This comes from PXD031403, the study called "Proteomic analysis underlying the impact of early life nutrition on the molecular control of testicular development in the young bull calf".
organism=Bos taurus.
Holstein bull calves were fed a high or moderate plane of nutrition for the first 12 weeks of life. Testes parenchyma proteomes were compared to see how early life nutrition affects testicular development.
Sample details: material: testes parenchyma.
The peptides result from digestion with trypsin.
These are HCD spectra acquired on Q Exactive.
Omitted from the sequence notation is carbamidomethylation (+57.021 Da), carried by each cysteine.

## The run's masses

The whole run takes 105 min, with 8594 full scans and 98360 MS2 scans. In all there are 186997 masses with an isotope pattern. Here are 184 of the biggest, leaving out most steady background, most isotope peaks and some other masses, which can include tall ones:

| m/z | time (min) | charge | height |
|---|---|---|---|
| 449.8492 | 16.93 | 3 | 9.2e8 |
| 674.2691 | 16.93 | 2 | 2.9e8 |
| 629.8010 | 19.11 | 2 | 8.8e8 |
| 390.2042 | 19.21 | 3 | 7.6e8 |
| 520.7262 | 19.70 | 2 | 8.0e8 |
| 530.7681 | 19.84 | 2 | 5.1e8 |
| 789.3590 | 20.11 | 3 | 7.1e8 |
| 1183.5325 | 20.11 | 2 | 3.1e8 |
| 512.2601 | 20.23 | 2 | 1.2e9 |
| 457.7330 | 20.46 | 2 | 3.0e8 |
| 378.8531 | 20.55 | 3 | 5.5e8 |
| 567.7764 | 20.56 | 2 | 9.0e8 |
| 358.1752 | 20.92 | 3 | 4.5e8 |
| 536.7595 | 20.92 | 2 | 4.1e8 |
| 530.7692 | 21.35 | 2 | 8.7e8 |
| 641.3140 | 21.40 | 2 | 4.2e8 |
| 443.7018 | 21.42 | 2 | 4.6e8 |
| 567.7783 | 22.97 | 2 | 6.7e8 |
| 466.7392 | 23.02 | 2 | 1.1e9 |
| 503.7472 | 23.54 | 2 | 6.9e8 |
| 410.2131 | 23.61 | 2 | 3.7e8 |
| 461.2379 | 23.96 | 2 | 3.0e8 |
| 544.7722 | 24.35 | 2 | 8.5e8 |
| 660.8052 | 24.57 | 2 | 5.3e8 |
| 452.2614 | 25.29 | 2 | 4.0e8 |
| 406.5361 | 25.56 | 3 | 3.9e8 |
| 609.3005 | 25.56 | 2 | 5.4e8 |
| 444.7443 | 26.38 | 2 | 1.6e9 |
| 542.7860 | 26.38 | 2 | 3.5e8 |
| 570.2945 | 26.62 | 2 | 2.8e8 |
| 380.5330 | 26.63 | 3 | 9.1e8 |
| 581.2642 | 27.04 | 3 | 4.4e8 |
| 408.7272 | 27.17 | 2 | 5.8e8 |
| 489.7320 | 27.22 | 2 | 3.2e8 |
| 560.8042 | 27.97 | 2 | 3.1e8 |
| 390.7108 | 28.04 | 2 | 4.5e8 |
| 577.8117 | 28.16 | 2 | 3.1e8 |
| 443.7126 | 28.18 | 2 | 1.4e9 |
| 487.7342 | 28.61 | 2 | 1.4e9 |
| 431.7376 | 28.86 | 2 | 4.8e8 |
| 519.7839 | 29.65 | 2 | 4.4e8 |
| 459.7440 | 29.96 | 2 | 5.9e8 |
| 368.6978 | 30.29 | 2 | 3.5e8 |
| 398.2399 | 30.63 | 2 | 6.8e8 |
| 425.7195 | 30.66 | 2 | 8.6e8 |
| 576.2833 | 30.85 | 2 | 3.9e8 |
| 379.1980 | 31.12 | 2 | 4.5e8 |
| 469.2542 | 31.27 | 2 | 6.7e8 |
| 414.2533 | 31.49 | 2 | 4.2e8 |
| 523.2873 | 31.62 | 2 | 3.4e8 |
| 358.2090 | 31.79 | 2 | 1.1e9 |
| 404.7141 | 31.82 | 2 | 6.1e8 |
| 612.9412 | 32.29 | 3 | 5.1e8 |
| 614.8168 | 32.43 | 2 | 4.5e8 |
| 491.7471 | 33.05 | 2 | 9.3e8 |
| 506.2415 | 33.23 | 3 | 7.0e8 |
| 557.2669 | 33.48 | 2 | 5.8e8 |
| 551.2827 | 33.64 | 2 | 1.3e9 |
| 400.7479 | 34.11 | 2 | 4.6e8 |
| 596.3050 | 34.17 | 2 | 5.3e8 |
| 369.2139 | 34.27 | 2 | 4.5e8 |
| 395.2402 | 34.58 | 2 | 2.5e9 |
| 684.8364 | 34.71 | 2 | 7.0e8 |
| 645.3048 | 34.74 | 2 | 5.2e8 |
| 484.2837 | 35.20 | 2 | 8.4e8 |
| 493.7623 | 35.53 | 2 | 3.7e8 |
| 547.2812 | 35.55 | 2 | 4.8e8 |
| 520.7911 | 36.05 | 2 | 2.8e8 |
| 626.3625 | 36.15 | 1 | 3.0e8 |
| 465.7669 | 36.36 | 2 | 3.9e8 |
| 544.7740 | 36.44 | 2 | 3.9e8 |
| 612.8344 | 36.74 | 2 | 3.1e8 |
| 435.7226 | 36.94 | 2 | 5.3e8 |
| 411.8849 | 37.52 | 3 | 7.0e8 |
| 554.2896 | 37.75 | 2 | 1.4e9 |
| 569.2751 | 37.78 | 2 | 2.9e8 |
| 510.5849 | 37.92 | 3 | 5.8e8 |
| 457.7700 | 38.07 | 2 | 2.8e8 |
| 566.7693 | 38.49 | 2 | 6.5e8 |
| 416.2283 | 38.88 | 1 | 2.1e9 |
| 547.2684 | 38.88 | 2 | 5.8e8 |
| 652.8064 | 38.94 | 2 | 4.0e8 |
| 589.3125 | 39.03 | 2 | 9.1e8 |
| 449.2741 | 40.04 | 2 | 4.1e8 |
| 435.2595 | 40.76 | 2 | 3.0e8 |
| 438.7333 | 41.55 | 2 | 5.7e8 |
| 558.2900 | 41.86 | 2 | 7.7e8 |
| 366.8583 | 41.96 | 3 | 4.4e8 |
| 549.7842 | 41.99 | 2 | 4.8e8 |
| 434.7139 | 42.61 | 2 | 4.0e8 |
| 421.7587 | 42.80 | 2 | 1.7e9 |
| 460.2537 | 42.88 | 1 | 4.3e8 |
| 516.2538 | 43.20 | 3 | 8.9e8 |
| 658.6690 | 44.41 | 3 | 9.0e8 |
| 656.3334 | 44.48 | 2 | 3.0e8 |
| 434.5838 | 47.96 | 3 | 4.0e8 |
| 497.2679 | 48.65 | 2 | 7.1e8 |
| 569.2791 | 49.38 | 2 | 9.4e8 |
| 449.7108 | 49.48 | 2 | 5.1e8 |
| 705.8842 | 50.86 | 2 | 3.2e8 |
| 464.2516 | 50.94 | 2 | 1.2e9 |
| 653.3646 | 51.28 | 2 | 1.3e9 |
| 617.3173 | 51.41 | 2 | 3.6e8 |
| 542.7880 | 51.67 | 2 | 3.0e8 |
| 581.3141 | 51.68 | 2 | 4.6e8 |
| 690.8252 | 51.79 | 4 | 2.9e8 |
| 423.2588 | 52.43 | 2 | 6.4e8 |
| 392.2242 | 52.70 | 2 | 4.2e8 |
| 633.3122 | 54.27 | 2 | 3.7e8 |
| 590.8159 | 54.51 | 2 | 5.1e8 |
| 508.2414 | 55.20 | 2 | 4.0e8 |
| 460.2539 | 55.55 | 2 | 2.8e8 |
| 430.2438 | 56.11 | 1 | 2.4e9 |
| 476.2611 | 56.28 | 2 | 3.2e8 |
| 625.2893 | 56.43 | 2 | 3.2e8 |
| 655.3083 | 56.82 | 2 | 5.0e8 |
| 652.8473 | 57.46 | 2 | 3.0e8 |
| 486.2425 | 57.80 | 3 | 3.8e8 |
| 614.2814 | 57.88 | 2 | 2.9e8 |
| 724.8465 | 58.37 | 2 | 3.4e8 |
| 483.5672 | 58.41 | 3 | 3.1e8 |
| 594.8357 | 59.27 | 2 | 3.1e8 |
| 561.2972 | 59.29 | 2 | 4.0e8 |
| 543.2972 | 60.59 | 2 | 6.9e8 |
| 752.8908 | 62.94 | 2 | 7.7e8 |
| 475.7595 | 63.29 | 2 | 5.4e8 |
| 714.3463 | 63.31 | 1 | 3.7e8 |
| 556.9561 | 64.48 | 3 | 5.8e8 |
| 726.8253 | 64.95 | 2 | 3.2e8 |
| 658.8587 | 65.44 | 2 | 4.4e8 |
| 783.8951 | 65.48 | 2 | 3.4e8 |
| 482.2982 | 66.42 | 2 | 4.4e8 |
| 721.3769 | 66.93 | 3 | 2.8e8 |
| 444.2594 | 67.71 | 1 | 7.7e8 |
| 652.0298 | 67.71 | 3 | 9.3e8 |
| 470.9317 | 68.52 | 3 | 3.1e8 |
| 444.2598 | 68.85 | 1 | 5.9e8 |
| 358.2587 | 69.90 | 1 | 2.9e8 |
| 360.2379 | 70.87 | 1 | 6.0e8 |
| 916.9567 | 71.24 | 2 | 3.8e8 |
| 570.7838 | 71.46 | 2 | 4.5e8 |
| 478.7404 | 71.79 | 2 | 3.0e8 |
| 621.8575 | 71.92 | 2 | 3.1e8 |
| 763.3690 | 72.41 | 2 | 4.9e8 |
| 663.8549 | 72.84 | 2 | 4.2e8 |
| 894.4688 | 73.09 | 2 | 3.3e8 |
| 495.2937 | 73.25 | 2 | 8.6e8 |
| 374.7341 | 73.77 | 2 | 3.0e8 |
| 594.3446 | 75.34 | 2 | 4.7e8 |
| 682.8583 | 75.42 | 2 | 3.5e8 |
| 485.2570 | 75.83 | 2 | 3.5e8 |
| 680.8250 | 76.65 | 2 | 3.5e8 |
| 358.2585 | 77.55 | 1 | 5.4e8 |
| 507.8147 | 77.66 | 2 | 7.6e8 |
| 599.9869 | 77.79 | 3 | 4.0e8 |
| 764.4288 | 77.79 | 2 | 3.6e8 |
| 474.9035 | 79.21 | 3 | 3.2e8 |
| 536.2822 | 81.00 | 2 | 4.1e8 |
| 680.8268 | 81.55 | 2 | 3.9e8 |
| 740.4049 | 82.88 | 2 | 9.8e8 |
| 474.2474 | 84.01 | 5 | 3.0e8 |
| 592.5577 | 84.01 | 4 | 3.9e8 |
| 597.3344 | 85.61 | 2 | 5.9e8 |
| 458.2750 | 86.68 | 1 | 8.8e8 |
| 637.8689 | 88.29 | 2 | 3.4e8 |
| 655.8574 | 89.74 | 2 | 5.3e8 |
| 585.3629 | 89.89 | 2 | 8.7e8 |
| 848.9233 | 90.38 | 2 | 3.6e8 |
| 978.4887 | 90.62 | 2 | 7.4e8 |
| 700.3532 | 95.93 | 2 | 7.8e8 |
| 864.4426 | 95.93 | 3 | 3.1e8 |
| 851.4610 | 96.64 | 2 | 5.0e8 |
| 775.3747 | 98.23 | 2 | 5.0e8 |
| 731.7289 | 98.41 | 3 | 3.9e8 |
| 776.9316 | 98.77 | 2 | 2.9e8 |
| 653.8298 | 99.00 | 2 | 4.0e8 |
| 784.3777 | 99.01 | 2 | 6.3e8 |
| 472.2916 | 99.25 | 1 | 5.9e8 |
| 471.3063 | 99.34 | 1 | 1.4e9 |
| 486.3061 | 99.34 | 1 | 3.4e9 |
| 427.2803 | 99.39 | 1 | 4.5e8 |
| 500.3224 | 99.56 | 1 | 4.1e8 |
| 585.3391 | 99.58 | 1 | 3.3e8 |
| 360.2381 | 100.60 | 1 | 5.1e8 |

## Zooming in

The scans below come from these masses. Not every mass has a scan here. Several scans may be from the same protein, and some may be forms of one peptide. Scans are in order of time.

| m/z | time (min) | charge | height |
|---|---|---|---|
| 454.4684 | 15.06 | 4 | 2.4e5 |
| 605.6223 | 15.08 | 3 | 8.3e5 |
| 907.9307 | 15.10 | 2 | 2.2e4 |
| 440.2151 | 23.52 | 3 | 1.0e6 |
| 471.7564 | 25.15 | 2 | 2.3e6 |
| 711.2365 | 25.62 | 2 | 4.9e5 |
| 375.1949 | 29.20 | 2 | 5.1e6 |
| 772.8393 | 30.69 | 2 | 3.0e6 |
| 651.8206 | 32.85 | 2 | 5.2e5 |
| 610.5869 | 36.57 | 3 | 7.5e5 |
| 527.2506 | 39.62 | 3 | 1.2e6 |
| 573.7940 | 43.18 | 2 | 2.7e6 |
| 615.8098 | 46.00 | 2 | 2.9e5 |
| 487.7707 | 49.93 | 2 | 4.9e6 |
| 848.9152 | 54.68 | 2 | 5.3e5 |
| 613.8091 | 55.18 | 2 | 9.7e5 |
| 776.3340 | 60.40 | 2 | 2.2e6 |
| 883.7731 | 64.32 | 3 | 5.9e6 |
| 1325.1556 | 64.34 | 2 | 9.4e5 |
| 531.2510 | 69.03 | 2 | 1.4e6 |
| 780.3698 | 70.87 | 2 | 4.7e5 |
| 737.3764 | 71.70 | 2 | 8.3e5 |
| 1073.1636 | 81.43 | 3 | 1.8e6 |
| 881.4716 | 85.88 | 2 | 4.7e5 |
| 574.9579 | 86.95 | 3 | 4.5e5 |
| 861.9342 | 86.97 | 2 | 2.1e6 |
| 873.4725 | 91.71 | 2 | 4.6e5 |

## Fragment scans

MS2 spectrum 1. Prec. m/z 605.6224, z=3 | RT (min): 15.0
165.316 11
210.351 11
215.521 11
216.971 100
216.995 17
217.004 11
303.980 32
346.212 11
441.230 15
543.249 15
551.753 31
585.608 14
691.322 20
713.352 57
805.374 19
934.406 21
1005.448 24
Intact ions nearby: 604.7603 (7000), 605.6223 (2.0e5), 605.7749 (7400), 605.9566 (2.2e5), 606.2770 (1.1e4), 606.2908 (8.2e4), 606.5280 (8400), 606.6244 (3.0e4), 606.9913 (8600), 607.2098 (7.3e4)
Identified fragments: y3 +AQK 346.21 | y6 +TDE 691.32 | y7 +N 805.37 | y8 +E 934.41 | y9 +A 1005.45 | y10^2 +P 551.75 | b6 713.35 | b8^2 +PA 441.23 | y10-NH3^2 543.25
Interpretation: RKPDSEPAENTDEAQK
ID confidence: 0.90
Protein: ADP-ribosylation factor GTPase-activating protein 3 (ARFGAP3, Q17R07)

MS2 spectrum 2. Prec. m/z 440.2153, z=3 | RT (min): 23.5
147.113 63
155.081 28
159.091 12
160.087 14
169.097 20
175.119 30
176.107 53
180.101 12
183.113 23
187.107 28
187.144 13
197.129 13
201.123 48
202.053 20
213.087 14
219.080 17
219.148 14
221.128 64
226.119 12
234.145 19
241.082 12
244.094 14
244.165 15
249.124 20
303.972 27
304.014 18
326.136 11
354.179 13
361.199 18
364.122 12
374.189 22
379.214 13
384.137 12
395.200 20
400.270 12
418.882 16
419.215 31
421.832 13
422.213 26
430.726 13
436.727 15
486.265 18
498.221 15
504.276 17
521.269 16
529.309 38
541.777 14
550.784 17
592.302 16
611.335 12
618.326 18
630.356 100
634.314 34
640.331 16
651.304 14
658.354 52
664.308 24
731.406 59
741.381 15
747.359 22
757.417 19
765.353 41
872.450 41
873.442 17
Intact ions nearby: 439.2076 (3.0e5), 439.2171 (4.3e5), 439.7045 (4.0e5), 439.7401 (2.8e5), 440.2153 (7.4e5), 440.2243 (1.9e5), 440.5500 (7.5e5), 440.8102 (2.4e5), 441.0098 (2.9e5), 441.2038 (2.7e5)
Identified fragments: y1 +K 147.11 | y2 +P 244.17 | y3 +R 400.27 | y4 +E 529.31 | y5 +E 658.35 | y6 +V 757.42 | y6^2 379.21 | y7 +D 872.45 | y7^2 436.73 | y8^2 +V 486.27 | y9^2 +E 550.78 | b2 +AM[Oxidation] 219.08 | y9-H2O^2 541.78 | b2-CH4SO 155.08 | b5-CH4SO 498.22 | precursor-CH4SO^3 418.88
Interpretation: AM[Oxidation]EVDVEERPK
ID confidence: 0.99
Protein: Nucleolar protein 16 (NOP16, Q5E996)

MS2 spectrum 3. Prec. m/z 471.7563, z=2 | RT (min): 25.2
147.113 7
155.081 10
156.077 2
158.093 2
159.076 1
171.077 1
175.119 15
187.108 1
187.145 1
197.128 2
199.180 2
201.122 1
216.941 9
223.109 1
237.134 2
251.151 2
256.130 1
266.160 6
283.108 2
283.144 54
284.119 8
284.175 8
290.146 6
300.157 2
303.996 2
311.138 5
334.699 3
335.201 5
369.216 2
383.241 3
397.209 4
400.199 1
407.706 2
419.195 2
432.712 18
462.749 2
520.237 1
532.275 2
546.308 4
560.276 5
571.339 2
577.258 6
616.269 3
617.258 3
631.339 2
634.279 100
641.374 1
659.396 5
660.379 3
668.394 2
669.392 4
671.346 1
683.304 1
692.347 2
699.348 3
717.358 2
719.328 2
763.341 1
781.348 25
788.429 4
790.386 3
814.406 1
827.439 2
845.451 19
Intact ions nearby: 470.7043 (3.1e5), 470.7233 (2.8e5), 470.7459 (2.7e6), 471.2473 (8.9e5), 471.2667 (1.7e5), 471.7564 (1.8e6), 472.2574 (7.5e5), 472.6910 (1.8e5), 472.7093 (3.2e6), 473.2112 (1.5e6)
Identified fragments: y1 +K 147.11 | y2 +H 284.18 | y3 +V 383.24 | y4 +Y 546.31 | y5 +L 659.40 | y6 +E 788.43 | y7 +G 845.45 | b2 +PG 155.08 | b3 +E 284.12 | b4 +L 397.21 | b5 +Y 560.28 | y2-H2O 266.16 | y7-H2O 827.44 | a3 256.13 | a4 369.22 | a5 532.28 | precursor-H2O^2 462.75 | internal GEL 300.16 | internal YVH 400.20
Interpretation: PGELYVHK
ID confidence: 0.99
Protein: NAD(P) transhydrogenase, mitochondrial (NNT, P11024)

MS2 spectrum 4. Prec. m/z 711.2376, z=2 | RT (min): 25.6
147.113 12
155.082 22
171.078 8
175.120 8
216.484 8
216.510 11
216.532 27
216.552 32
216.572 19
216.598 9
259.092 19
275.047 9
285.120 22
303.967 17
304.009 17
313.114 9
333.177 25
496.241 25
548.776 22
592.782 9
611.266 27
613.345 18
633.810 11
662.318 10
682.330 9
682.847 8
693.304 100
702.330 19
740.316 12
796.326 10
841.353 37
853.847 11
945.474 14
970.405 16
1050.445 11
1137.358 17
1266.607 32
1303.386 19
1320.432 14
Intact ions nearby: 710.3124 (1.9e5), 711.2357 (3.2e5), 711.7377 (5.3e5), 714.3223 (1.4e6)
Identified fragments: nothing assigned
Interpretation: no confident match

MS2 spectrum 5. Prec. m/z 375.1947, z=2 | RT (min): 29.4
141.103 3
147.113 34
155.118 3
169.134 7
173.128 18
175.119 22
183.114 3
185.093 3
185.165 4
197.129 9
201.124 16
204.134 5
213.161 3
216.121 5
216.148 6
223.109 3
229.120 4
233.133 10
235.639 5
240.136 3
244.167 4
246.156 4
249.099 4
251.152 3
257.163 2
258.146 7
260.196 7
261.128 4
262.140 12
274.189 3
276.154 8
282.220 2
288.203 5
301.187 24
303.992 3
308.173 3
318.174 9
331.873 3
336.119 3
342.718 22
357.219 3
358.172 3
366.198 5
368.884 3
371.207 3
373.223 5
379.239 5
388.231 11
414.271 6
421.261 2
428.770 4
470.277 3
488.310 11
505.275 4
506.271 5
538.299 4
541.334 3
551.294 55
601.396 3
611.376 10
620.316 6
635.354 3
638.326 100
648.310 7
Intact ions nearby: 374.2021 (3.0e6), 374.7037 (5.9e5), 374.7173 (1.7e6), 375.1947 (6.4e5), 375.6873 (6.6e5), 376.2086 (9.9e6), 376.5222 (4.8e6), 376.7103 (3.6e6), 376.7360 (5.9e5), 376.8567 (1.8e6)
Identified fragments: y1 +K 147.11 | y2 +G 204.13 | y3 +P 301.19 | y4 +I 414.27 | b3 +DGY 336.12
Interpretation: DGYIPGK
ID confidence: 0.90
Protein: Coronin (CORO1C, A0AAA9SY31)

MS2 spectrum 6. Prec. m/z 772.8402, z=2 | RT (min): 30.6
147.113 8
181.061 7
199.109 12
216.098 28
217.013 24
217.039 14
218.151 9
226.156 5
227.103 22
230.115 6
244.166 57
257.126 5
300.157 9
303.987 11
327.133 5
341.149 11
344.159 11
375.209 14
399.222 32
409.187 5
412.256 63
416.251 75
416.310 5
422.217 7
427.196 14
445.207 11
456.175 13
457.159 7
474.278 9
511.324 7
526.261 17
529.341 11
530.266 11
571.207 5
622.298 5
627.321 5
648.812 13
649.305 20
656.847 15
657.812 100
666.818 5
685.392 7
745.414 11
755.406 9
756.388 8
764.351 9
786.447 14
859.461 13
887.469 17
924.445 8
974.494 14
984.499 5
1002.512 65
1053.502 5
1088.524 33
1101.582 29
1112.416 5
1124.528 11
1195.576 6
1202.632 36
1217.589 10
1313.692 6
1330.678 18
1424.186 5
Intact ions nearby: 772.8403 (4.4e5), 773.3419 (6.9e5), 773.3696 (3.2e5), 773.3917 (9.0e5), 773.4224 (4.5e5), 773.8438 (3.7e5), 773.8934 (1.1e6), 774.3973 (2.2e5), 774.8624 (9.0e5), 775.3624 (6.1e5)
Identified fragments: y1 +K 147.11 | y2 +A 218.15 | y4 +PT 416.25 | y5 +L 529.34 | y7 +SE 745.41 | y8 +N 859.46 | y9 +D 974.49 | y10 +N 1088.52 | y12^2 +PE 657.81 | b4 457.16 | b5 +N 571.21 | y4-NH3 399.22 | y5-H2O 511.32 | y12-H2O^2 648.81 | y12-NH3^2 649.31 | b10-NH3 1112.42 | internal PEN 341.15 | internal DPEN 456.18
Interpretation: DDPENDNSELPTAK
ID confidence: 0.99
Protein: Ubiquitin carboxyl-terminal hydrolase 7 (USP7, A0AAA9RSD8)
Probably co-isolated: SQQTVDTTSSVPAPK, 2+, precursor 773.39. Ions: b2 216.10 | y2 244.17 | b3 344.16 | y4 412.26 | b4 445.21 | y7 685.39 | y10 1002.51 | y11 1101.58 | y12 1202.63

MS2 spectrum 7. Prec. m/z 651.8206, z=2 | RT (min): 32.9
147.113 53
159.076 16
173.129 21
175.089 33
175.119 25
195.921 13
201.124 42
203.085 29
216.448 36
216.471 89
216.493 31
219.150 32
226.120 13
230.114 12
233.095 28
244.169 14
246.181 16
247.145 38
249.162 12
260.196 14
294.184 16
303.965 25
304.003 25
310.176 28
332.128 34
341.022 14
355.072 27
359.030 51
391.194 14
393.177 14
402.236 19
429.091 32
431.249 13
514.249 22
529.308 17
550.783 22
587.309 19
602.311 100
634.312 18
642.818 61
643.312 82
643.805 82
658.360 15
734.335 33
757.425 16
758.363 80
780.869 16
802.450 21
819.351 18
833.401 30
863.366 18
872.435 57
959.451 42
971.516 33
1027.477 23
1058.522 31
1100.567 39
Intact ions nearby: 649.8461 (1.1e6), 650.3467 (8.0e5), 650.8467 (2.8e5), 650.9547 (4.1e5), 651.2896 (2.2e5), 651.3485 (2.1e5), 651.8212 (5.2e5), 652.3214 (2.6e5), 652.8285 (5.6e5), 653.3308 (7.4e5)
Compared with scan 2, this peptide measures about 16.00 Da lighter. Shared peaks include scan 2's y1, y2, y4, y5, y6, y7 and y9^2. Shifted by that mass: that scan's b2 to 203.09.
Identified fragments: y1 +K 147.11 | y2 +P 244.17 | y4 +ER 529.31 | y5 +E 658.36 | y6 +V 757.43 | y7 +D 872.44 | y8 +V 971.52 | y9 +E 1100.57 | y9^2 550.78 | b2 +AM 203.09 | b3 +E 332.13 | a2 175.09 | precursor-H2O^2 642.82 | precursor-NH3^2 643.31
Interpretation: AMEVDVEERPK
ID confidence: 0.99
Protein: Nucleolar protein 16 (NOP16, Q5E996)

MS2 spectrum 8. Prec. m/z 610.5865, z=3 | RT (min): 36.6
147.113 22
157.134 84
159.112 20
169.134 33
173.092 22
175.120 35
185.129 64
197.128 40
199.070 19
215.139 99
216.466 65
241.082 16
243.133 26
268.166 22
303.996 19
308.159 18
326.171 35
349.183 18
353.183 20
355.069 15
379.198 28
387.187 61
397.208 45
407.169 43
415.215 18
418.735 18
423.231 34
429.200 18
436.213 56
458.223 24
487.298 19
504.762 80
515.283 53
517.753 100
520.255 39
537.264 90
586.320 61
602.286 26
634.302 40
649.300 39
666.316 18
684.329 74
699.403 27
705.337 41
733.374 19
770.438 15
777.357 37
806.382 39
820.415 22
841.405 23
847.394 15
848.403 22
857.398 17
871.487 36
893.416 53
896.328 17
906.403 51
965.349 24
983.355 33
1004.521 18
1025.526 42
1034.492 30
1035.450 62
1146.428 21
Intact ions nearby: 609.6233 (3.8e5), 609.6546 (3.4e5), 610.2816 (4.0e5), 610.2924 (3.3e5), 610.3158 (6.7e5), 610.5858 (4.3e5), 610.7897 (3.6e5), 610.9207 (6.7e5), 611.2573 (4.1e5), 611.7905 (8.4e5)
Identified fragments: y1 +R 175.12 | y4 +SSS 436.21 | y5 +T 537.26 | y6 +F 684.33 | y7 +Y 847.39 | b3 +KYG 349.18 | b8 896.33 | b9 +S 983.36 | b10 +Y 1146.43 | y6-H2O 666.32 | b9-H2O 965.35
Interpretation: KYGDDSDDSYFTSSSR
ID confidence: 0.90
Protein: ADP-ribosylation factor GTPase-activating protein 3 (ARFGAP3, Q17R07)

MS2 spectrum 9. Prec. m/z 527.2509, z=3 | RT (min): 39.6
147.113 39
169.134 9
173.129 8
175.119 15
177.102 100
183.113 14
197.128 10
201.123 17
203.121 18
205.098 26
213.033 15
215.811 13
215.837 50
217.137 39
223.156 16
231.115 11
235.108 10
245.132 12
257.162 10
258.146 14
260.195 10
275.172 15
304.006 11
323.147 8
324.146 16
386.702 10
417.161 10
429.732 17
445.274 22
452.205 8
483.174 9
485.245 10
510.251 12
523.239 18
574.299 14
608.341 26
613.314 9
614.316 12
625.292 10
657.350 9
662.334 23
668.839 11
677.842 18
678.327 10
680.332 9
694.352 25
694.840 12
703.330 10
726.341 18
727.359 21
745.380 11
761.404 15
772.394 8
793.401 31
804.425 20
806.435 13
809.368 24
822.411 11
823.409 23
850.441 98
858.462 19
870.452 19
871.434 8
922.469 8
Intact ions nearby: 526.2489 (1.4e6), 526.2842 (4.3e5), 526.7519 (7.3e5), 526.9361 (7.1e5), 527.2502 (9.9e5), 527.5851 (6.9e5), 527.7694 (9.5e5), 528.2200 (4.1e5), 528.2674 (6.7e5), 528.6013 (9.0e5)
Identified fragments: y1 +K 147.11 | y2 +L 260.20 | y8 870.45 | y13^2 726.34 | y8-CH4SO 806.44
Interpretation: GACANHVSTM[Oxidation]AGFLK
ID confidence: 0.90
Protein: Drebrin-like protein (DBNL, A6H7G2)

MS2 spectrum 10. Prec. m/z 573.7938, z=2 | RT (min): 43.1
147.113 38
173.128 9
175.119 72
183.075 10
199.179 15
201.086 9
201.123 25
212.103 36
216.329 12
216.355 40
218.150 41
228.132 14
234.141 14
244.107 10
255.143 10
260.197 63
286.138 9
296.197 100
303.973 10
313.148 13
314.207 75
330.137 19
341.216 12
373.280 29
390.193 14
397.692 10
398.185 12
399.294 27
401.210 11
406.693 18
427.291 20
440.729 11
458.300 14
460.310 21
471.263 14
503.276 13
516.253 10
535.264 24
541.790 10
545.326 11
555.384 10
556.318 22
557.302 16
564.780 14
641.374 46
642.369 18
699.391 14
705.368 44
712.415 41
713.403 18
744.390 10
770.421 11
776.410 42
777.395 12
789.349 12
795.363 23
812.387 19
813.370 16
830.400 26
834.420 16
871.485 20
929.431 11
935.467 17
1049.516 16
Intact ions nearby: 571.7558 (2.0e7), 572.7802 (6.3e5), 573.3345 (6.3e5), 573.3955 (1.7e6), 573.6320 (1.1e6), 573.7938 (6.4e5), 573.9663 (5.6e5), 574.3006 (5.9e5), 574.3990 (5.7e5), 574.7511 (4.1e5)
Identified fragments: y1 +K 147.11 | y2 +A 218.15 | y4 +GD 390.19 | y5 +L 503.28 | y8 +AM[Oxidation]L 834.42 | y9 +T 935.47 | y10 +N 1049.52 | b2 +PN 212.10 | b3 +T 313.15 | b9 929.43 | y2-NH3 201.12 | y9-CH4SO 871.49 | y10-H2O^2 516.25 | precursor-CH4SO^2 541.79 | precursor-H2O^2 564.78
Interpretation: PNTAM[Oxidation]LLGDAK
ID confidence: 0.99
Protein: NAD(P) transhydrogenase, mitochondrial (NNT, P11024)

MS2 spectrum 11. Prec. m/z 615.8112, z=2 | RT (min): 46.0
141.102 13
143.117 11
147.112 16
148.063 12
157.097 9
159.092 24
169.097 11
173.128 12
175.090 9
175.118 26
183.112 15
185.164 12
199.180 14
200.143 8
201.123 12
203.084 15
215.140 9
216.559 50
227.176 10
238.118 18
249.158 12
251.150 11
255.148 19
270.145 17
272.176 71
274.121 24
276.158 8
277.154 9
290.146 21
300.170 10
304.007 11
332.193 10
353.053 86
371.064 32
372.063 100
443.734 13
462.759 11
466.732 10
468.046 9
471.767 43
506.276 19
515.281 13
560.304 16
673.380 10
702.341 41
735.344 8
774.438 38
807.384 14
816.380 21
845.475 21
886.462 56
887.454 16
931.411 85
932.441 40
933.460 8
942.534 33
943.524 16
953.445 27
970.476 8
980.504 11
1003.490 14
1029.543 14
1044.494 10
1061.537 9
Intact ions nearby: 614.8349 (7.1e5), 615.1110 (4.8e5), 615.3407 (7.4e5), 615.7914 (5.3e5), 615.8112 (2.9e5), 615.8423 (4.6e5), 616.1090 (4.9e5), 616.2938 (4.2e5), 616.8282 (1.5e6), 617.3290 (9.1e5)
Identified fragments: y1 +R 175.12 | y8 886.46 | y8^2 443.73 | b2 +AM 203.08 | b3 +A 274.12 | a2 175.09
Interpretation: AMAAPESGLEVR
ID confidence: 0.40
Alternatives: something else - 0.60
Protein: Dishevelled segment polarity protein 2 (DVL2, A0AAA9T567), if the peptide is right
Probably co-isolated: WIDNPTVDDR, 2+, precursor 615.79. Ions: y2 290.15 | b2 300.17 | y6 702.34 | y7 816.38 | y8 931.41 | y9 1044.49

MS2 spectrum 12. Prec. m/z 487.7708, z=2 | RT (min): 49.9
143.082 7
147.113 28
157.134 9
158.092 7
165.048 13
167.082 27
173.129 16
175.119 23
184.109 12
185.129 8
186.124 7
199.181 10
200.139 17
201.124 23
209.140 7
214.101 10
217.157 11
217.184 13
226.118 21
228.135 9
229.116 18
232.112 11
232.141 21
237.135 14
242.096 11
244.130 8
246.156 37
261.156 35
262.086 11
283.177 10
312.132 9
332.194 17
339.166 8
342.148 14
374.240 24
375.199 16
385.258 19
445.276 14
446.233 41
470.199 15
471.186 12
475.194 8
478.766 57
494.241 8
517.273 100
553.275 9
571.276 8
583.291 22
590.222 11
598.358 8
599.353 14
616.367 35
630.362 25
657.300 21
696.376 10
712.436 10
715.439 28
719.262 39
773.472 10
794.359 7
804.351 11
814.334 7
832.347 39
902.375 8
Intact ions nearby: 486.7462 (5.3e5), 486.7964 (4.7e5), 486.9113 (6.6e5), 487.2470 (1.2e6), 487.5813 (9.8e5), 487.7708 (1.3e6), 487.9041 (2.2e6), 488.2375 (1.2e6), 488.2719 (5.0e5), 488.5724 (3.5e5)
Identified fragments: y1 +K 147.11 | y2 +N 261.16 | y3 +L 374.24 | y5 +EI 616.37 | y6 +V 715.44 | y2-NH3 244.13 | y5-H2O 598.36 | b2-H2O 242.10 | b3-NH3 342.15 | b5-H2O 583.29 | b6-H2O 696.38 | a2 232.11 | precursor-H2O^2 478.77
Interpretation: QMVEILNK
ID confidence: 0.99
Protein: Glutaredoxin-3 (GLRX3, Q58DA7)
Probably co-isolated: SSHYDELLAAEAR, 3+, precursor 487.90. Ions: y1 175.12 | y2 246.16 | b3 312.13 | y3 375.20 | y4 446.23 | b4 475.19 | y5 517.27 | b5 590.22 | y6 630.36 | b6 719.26 | b7 832.35

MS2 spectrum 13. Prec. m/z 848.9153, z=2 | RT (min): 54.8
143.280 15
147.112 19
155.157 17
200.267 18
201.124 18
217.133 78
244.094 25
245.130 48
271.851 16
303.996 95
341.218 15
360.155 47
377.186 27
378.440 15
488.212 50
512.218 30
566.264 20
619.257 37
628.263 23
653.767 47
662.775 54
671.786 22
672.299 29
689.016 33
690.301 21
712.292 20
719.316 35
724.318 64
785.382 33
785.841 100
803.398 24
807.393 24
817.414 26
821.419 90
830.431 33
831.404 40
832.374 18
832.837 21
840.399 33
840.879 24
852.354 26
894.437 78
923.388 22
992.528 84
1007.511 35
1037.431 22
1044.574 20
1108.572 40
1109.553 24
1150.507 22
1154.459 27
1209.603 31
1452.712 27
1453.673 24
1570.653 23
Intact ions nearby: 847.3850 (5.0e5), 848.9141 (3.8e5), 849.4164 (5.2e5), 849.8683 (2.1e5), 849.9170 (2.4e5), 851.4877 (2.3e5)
Identified fragments: y1 +K 147.11 | y5 566.26 | y7 +LQ 807.39 | y8 +S 894.44 | y9 +I 1007.51 | y10 +T 1108.57 | y11 +T 1209.60 | y13 +DQ 1452.71 | b2 +PF 245.13 | b3 +D 360.16 | b4 +Q 488.21 | b6 +TT 690.30 | b7 +I 803.40 | y8-CH4SO 830.43 | y10-CH4SO 1044.57 | b6-H2O 672.30 | b7-H2O 785.38 | a2 217.13 | precursor-NH3^2 840.40
Interpretation: PFDQTTISLQM[Oxidation]GTNK
ID confidence: 0.99
Protein: Calponin-3 (CNN3, Q32L92)

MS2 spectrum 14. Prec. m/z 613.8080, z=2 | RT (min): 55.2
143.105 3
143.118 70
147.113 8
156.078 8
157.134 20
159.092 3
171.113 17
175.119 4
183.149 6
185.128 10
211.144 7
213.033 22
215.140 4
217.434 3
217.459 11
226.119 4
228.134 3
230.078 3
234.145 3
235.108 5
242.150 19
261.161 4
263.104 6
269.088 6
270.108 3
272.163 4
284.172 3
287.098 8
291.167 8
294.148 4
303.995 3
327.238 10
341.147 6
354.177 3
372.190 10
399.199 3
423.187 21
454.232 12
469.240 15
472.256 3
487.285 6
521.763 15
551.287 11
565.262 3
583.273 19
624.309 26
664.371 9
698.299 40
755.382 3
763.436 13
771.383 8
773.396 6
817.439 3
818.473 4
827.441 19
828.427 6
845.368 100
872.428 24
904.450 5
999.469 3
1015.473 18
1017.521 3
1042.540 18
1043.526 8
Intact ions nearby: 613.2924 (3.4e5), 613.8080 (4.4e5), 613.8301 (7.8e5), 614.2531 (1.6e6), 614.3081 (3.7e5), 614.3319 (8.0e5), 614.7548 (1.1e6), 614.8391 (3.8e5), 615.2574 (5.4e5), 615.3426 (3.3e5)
Identified fragments: y1 +K 147.11 | y2 +M[Oxidation] 294.15 | y5 +GSI 551.29 | y6 +I 664.37 | y7 +Y 827.44 | b3 +GDG 230.08 | b4 +G 287.10 | y5-CH4SO 487.29 | y7-CH4SO 763.44 | b4-H2O 269.09
Interpretation: GDGGIYIGSIM[Oxidation]K
ID confidence: 0.90
Protein: Dishevelled segment polarity protein 2 (DVL2, A0AAA9T567)

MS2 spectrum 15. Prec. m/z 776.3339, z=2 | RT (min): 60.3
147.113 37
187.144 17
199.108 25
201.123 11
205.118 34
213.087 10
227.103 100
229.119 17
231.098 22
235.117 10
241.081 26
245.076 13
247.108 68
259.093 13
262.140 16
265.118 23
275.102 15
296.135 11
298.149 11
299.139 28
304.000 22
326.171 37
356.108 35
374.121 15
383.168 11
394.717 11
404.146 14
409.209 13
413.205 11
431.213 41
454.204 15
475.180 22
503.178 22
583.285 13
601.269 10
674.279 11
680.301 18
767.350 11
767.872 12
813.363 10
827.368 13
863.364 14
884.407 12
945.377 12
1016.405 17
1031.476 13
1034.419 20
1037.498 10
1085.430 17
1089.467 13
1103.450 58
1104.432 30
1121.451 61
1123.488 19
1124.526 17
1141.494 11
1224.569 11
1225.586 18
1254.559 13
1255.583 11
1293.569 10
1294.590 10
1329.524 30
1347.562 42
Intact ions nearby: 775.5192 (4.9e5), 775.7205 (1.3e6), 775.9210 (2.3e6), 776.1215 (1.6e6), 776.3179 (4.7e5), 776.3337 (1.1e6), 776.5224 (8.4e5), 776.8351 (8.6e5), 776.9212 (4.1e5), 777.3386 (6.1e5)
Identified fragments: y2 +VS 205.12 | y4 +PE 431.21 | y8 813.36 | y9 +A 884.41 | y10 +F 1031.48 | y12 +DF 1293.57 | b2 +EE 259.09 | b3 +D 374.12 | b9 1034.42 | b10 +S 1121.45 | b12 +PE 1347.56 | b12^2 674.28 | y4-H2O 413.21 | b2-H2O 241.08 | b3-H2O 356.11 | b4-H2O 503.18 | b8-H2O 945.38 | b9-H2O 1016.41 | b10-H2O 1103.45 | b12-H2O 1329.52 | a2 231.10 | internal ASH 296.14 | internal PEV 326.17 | internal SHAS 383.17
Interpretation: EEDFFASHASPEVS
ID confidence: 0.99
Protein: ADP-ribosylation factor GTPase-activating protein 3 (ARFGAP3, Q17R07)

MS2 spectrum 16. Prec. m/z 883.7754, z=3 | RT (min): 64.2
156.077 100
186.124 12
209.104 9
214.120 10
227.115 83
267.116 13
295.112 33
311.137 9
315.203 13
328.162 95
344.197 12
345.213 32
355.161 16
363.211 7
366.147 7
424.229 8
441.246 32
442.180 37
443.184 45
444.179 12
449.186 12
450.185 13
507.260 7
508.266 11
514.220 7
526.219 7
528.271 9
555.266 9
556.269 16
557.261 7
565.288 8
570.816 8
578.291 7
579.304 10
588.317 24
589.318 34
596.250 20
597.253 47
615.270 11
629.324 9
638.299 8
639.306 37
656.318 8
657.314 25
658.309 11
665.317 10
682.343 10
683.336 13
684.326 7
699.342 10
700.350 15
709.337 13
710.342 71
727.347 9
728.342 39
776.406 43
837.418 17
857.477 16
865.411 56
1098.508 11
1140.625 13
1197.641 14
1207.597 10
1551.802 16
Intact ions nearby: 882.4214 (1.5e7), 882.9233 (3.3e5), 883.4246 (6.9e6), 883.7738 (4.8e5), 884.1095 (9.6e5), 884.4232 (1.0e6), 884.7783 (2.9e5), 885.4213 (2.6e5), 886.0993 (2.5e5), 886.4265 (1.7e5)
Identified fragments: y3 +PTK 345.21 | y8 857.48 | y11 +PSV 1140.63 | y11^2 570.82 | y12 +G 1197.64 | y15 +PEQ 1551.80 | y15^2 776.41 | b2 +NV 214.12 | b7 639.31 | b12 1098.51 | b3-H2O 311.14 | a2 186.12
Interpretation: NVDAPAASSEGVPEQGPSVEGLNVPTK
ID confidence: 0.90
Protein: ADP-ribosylation factor GTPase-activating protein 3 (ARFGAP3, Q17R07)

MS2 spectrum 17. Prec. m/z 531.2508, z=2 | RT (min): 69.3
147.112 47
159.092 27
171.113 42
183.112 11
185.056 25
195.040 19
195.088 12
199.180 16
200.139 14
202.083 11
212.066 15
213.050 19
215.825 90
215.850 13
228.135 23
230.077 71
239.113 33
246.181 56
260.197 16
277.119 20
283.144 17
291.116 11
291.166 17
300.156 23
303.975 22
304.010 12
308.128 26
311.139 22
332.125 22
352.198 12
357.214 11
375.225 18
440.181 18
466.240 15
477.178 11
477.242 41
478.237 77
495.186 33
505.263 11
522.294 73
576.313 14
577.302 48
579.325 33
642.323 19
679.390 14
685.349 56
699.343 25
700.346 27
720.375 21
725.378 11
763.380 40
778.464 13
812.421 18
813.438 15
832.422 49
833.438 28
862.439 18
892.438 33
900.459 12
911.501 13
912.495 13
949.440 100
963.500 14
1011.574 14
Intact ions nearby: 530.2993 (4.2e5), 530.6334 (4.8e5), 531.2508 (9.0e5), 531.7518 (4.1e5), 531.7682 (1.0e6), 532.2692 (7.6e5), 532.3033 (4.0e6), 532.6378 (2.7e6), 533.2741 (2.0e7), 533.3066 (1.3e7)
Identified fragments: y1 +K 147.11 | y2 +V 246.18 | y3 +E 375.23 | y4 +F 522.29 | y5 +Y 685.35 | y6 +F 832.42 | b2 +DN 230.08 | y3-H2O 357.21 | y4-NH3 505.26 | b2-H2O 212.07 | b2-NH3 213.05 | a2 202.08 | internal YFE 440.18
Interpretation: DNFYFEVK
ID confidence: 0.99
Protein: NAD(P) transhydrogenase, mitochondrial (NNT, P11024)

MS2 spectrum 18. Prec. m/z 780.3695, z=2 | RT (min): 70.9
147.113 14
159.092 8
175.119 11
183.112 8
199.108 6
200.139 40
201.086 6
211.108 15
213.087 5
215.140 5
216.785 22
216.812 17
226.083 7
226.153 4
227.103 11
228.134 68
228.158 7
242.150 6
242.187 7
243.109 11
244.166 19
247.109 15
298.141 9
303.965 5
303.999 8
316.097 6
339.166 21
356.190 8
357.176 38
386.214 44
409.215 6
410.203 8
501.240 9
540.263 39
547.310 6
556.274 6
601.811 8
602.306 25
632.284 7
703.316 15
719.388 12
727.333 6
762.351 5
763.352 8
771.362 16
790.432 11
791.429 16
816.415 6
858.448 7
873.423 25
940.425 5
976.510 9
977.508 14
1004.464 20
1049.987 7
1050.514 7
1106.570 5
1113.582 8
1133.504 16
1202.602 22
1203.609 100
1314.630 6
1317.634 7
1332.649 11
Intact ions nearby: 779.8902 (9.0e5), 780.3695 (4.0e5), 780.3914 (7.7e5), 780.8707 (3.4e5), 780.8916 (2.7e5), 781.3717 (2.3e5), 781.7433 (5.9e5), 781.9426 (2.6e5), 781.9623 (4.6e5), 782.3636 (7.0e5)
Identified fragments: y1 +R 175.12 | y3 +PN 386.21 | y4 +D 501.24 | y5 +M 632.28 | y6 +A 703.32 | y7 +L 816.42 | y8 +G 873.42 | y9 +M 1004.46 | y10 +E 1133.50 | y12 +LA 1317.63 | b2 +QN 243.11 | b3 +L 356.19 | b5 +AE 556.27 | b2-NH3 226.08 | b3-NH3 339.17 | b4-H2O 409.22 | b4-NH3 410.20 | precursor-H2O^2 771.36 | internal GLA 242.15
Interpretation: QNLAEMGLAMDPNR
ID confidence: 0.99
Protein: Nucleolar protein 16 (NOP16, Q5E996)

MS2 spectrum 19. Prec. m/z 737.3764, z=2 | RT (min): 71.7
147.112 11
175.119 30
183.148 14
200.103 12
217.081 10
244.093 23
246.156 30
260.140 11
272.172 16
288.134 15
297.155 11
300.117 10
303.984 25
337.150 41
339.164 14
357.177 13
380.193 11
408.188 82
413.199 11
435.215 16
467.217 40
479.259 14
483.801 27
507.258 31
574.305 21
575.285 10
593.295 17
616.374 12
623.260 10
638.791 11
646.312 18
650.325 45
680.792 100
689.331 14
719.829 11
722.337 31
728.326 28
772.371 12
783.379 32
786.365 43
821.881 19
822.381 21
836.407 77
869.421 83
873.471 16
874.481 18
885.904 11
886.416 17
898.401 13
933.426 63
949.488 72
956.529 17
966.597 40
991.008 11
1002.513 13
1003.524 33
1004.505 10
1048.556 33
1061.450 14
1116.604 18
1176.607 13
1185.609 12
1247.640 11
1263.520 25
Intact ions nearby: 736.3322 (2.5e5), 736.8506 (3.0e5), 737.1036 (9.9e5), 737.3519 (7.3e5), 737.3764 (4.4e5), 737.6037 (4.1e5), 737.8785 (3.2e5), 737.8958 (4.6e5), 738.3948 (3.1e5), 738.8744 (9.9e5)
Identified fragments: y1 +R 175.12 | y2 +P 272.17 | y6 650.33 | y7 +W 836.41 | y8 +I 949.49 | y9 +V 1048.56 | y11 +GA 1176.61 | b4-H2O 337.15 | b5-H2O 408.19 | b6-H2O 507.26 | internal AGA 200.10 | internal PAGA 297.16
Interpretation: EPAGAVIWGYGTPR
ID confidence: 0.99
Protein: Sialate O-acetylesterase (SIAE, F1N0F2)

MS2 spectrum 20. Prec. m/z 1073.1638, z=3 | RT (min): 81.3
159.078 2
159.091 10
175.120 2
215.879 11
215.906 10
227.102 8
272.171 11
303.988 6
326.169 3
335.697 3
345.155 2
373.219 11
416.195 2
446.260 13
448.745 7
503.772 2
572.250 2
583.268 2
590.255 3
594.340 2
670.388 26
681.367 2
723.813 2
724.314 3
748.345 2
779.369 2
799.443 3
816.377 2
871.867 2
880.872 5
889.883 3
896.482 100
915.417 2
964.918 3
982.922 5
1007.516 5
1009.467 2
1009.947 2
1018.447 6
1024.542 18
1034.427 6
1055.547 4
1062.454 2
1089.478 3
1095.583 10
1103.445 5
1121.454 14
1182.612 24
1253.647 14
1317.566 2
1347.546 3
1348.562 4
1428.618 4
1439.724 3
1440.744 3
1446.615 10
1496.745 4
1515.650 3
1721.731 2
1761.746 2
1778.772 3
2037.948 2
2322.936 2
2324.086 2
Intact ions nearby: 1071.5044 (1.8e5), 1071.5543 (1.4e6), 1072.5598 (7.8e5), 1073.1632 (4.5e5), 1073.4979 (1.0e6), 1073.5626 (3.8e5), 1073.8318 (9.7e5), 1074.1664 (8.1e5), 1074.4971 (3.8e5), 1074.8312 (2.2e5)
Compared with scan 15, the neutral mass is about 1665.82 Da heavier. Shared peaks include scan 15's b9, b10 and b12.
Identified fragments: y1 +R 175.12 | y2 +P 272.17 | y3 +T 373.22 | y6 +PSL 670.39 | y6^2 335.70 | y7 +E 799.44 | y8 +P 896.48 | y8^2 448.75 | y9 +Q 1024.54 | y10 +A 1095.58 | y11 +S 1182.61 | y12 +A 1253.65 | y13 +W 1439.72 | y14 +G 1496.75 | b9 1034.43 | b10 +S 1121.45 | b12 +PE 1347.55 | b13 +V 1446.62 | b13^2 723.81 | b16 +SST 1721.73 | b17 +G 1778.77 | b17^2 889.88 | b18^2 +W 982.92 | b19^2 +A 1018.45 | y9-NH3 1007.52 | y9-H2O^2 503.77 | b10-H2O 1103.45 | b13-H2O 1428.62 | b14-H2O 1515.65 | b17-H2O^2 880.87 | internal AS 159.08 | internal PE 227.10 | internal PEV 326.17 | internal TGW 345.16 | internal TGWA 416.20 | immonium W 159.09 | b13^2 iso1 724.31
Interpretation: EEDFFASHASPEVSSTGWASAQPEPSLTPR
ID confidence: 0.99
Protein: ADP-ribosylation factor GTPase-activating protein 3 (ARFGAP3, Q17R07)

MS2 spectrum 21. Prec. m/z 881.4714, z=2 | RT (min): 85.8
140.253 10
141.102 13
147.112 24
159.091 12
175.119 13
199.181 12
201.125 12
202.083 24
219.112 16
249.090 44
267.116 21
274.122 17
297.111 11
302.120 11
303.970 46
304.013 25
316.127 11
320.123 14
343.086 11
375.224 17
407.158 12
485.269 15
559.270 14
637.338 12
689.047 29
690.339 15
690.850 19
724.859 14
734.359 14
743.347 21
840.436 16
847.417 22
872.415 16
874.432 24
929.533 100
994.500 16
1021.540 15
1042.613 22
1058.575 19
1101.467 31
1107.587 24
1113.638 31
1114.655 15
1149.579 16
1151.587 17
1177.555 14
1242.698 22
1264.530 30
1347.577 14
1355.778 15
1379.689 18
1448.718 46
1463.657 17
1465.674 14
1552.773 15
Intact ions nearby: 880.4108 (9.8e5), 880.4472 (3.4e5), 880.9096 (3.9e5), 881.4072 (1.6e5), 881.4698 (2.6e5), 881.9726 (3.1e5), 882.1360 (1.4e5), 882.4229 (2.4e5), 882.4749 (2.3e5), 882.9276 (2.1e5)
Identified fragments: y1 +K 147.11 | y9 929.53 | y10 +L 1042.61 | y11 +A 1113.64 | y12 +E 1242.70 | y13 +L 1355.78 | b2 +M[Oxidation]T 249.09 | b3 +A 320.12 | b4 +S 407.16 | b3-H2O 302.12
Interpretation: M[Oxidation]TASLEALPVGTVLTDK
ID confidence: 0.98
Protein: Serine/threonine-protein kinase VRK3 (VRK3, Q2YDN8)

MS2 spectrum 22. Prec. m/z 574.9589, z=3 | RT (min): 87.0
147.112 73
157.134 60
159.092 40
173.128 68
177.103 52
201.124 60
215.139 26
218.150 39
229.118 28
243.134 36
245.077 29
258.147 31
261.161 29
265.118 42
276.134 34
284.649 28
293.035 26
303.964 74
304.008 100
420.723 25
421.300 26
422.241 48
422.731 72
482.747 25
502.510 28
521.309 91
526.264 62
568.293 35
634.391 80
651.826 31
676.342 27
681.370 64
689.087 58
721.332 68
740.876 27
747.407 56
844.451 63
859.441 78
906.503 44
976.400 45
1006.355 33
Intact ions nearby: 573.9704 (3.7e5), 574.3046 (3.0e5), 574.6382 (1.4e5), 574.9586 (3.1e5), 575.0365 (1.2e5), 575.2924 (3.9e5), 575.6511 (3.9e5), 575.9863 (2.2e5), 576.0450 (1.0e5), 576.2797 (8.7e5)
Identified fragments: y1 +K 147.11 | y3 +FQ 422.24 | y4 +V 521.31 | y4^2 261.16 | y5 +I 634.39 | b9 976.40 | y2-NH3 258.15 | a2 157.13
Interpretation: ALDELM[Oxidation]DGDIIVFQK
ID confidence: 0.90
Protein: Ubiquitin carboxyl-terminal hydrolase 7 (USP7, A0AAA9RSD8)

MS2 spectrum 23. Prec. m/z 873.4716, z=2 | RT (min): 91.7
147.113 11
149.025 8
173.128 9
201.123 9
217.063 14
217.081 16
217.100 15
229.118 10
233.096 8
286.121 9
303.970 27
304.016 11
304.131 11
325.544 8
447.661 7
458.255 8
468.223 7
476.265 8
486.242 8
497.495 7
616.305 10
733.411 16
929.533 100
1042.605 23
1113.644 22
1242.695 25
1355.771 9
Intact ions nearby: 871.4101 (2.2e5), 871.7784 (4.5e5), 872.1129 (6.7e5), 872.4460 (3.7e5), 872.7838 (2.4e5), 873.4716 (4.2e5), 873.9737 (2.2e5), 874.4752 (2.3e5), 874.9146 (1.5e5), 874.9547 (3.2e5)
Against scan 21, this peptide measures about 16.00 Da lighter. Shared peaks include scan 21's y1, y9, y10, y11, y12 and y13. Shifted by that mass: scan 21's b2 to 233.10, b3 to 304.13.
Identified fragments: y1 +K 147.11 | y4 +LTD 476.27 | y7 +GTV 733.41 | y9 +PV 929.53 | y10 +L 1042.61 | y11 +A 1113.64 | y12 +E 1242.70 | y13 +L 1355.77 | b2 +MT 233.10 | b3 +A 304.13 | y4-H2O 458.26 | b3-H2O 286.12 | b5-H2O 486.24 | internal SL-CO 173.13 | internal SL 201.12 | internal TD 217.08
Interpretation: MTASLEALPVGTVLTDK
ID confidence: 0.99
Protein: Serine/threonine-protein kinase VRK3 (VRK3, Q2YDN8)

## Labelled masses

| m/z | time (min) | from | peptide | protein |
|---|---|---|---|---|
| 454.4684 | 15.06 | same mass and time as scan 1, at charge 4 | RKPDSEPAENTDEAQK | ARFGAP3 |
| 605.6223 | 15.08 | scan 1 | RKPDSEPAENTDEAQK | ARFGAP3 |
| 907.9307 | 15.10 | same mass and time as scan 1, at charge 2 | RKPDSEPAENTDEAQK | ARFGAP3 |
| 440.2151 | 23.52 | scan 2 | AM[Oxidation]EVDVEERPK | NOP16 |
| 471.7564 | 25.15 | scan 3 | PGELYVHK | NNT |
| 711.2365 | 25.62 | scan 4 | no label | - |
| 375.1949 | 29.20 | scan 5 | DGYIPGK | CORO1C |
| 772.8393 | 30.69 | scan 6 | DDPENDNSELPTAK | USP7 |
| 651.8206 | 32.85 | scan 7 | AMEVDVEERPK | NOP16 |
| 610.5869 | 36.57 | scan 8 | KYGDDSDDSYFTSSSR | ARFGAP3 |
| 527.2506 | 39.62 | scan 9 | GACANHVSTM[Oxidation]AGFLK | DBNL |
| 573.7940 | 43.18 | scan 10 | PNTAM[Oxidation]LLGDAK | NNT |
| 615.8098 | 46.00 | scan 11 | AMAAPESGLEVR (only a guess) | DVL2, if the peptide is right |
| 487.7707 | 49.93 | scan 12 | QMVEILNK | GLRX3 |
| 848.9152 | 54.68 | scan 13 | PFDQTTISLQM[Oxidation]GTNK | CNN3 |
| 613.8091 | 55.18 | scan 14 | GDGGIYIGSIM[Oxidation]K | DVL2 |
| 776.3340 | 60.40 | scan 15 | EEDFFASHASPEVS | ARFGAP3 |
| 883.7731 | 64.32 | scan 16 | NVDAPAASSEGVPEQGPSVEGLNVPTK | ARFGAP3 |
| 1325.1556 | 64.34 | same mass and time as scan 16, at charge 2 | NVDAPAASSEGVPEQGPSVEGLNVPTK | ARFGAP3 |
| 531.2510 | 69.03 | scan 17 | DNFYFEVK | NNT |
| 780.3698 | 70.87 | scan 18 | QNLAEMGLAMDPNR | NOP16 |
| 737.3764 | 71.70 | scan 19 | EPAGAVIWGYGTPR | SIAE |
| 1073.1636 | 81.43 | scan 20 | EEDFFASHASPEVSSTGWASAQPEPSLTPR | ARFGAP3 |
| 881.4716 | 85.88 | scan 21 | M[Oxidation]TASLEALPVGTVLTDK | VRK3 |
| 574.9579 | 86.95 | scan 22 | ALDELM[Oxidation]DGDIIVFQK | USP7 |
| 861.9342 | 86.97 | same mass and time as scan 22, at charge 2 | ALDELM[Oxidation]DGDIIVFQK | USP7 |
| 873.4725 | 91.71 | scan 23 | MTASLEALPVGTVLTDK | VRK3 |

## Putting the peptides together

- Scans 1, 8, 15, 16 and 20: 5 peptides of ADP-ribosylation factor GTPase-activating protein 3 (ARFGAP3, Q17R07). These scans cover residues 148-204, 341-356 and 405-420 of its 517 residues.
- Scans 2, 7 and 18: 2 peptides of Nucleolar protein 16 (NOP16, Q5E996). These scans cover residues 51-64 and 75-85 of its 178 residues.
- Scans 3, 10 and 17: 3 peptides of NAD(P) transhydrogenase, mitochondrial (NNT, P11024). These scans cover residues 359-366, 404-411 and 1060-1070 of its 1086 residues.
- Scans 6 and 22: 2 peptides of Ubiquitin carboxyl-terminal hydrolase 7 (USP7, A0AAA9RSD8). These scans cover residues 804-832 of its 1150 residues.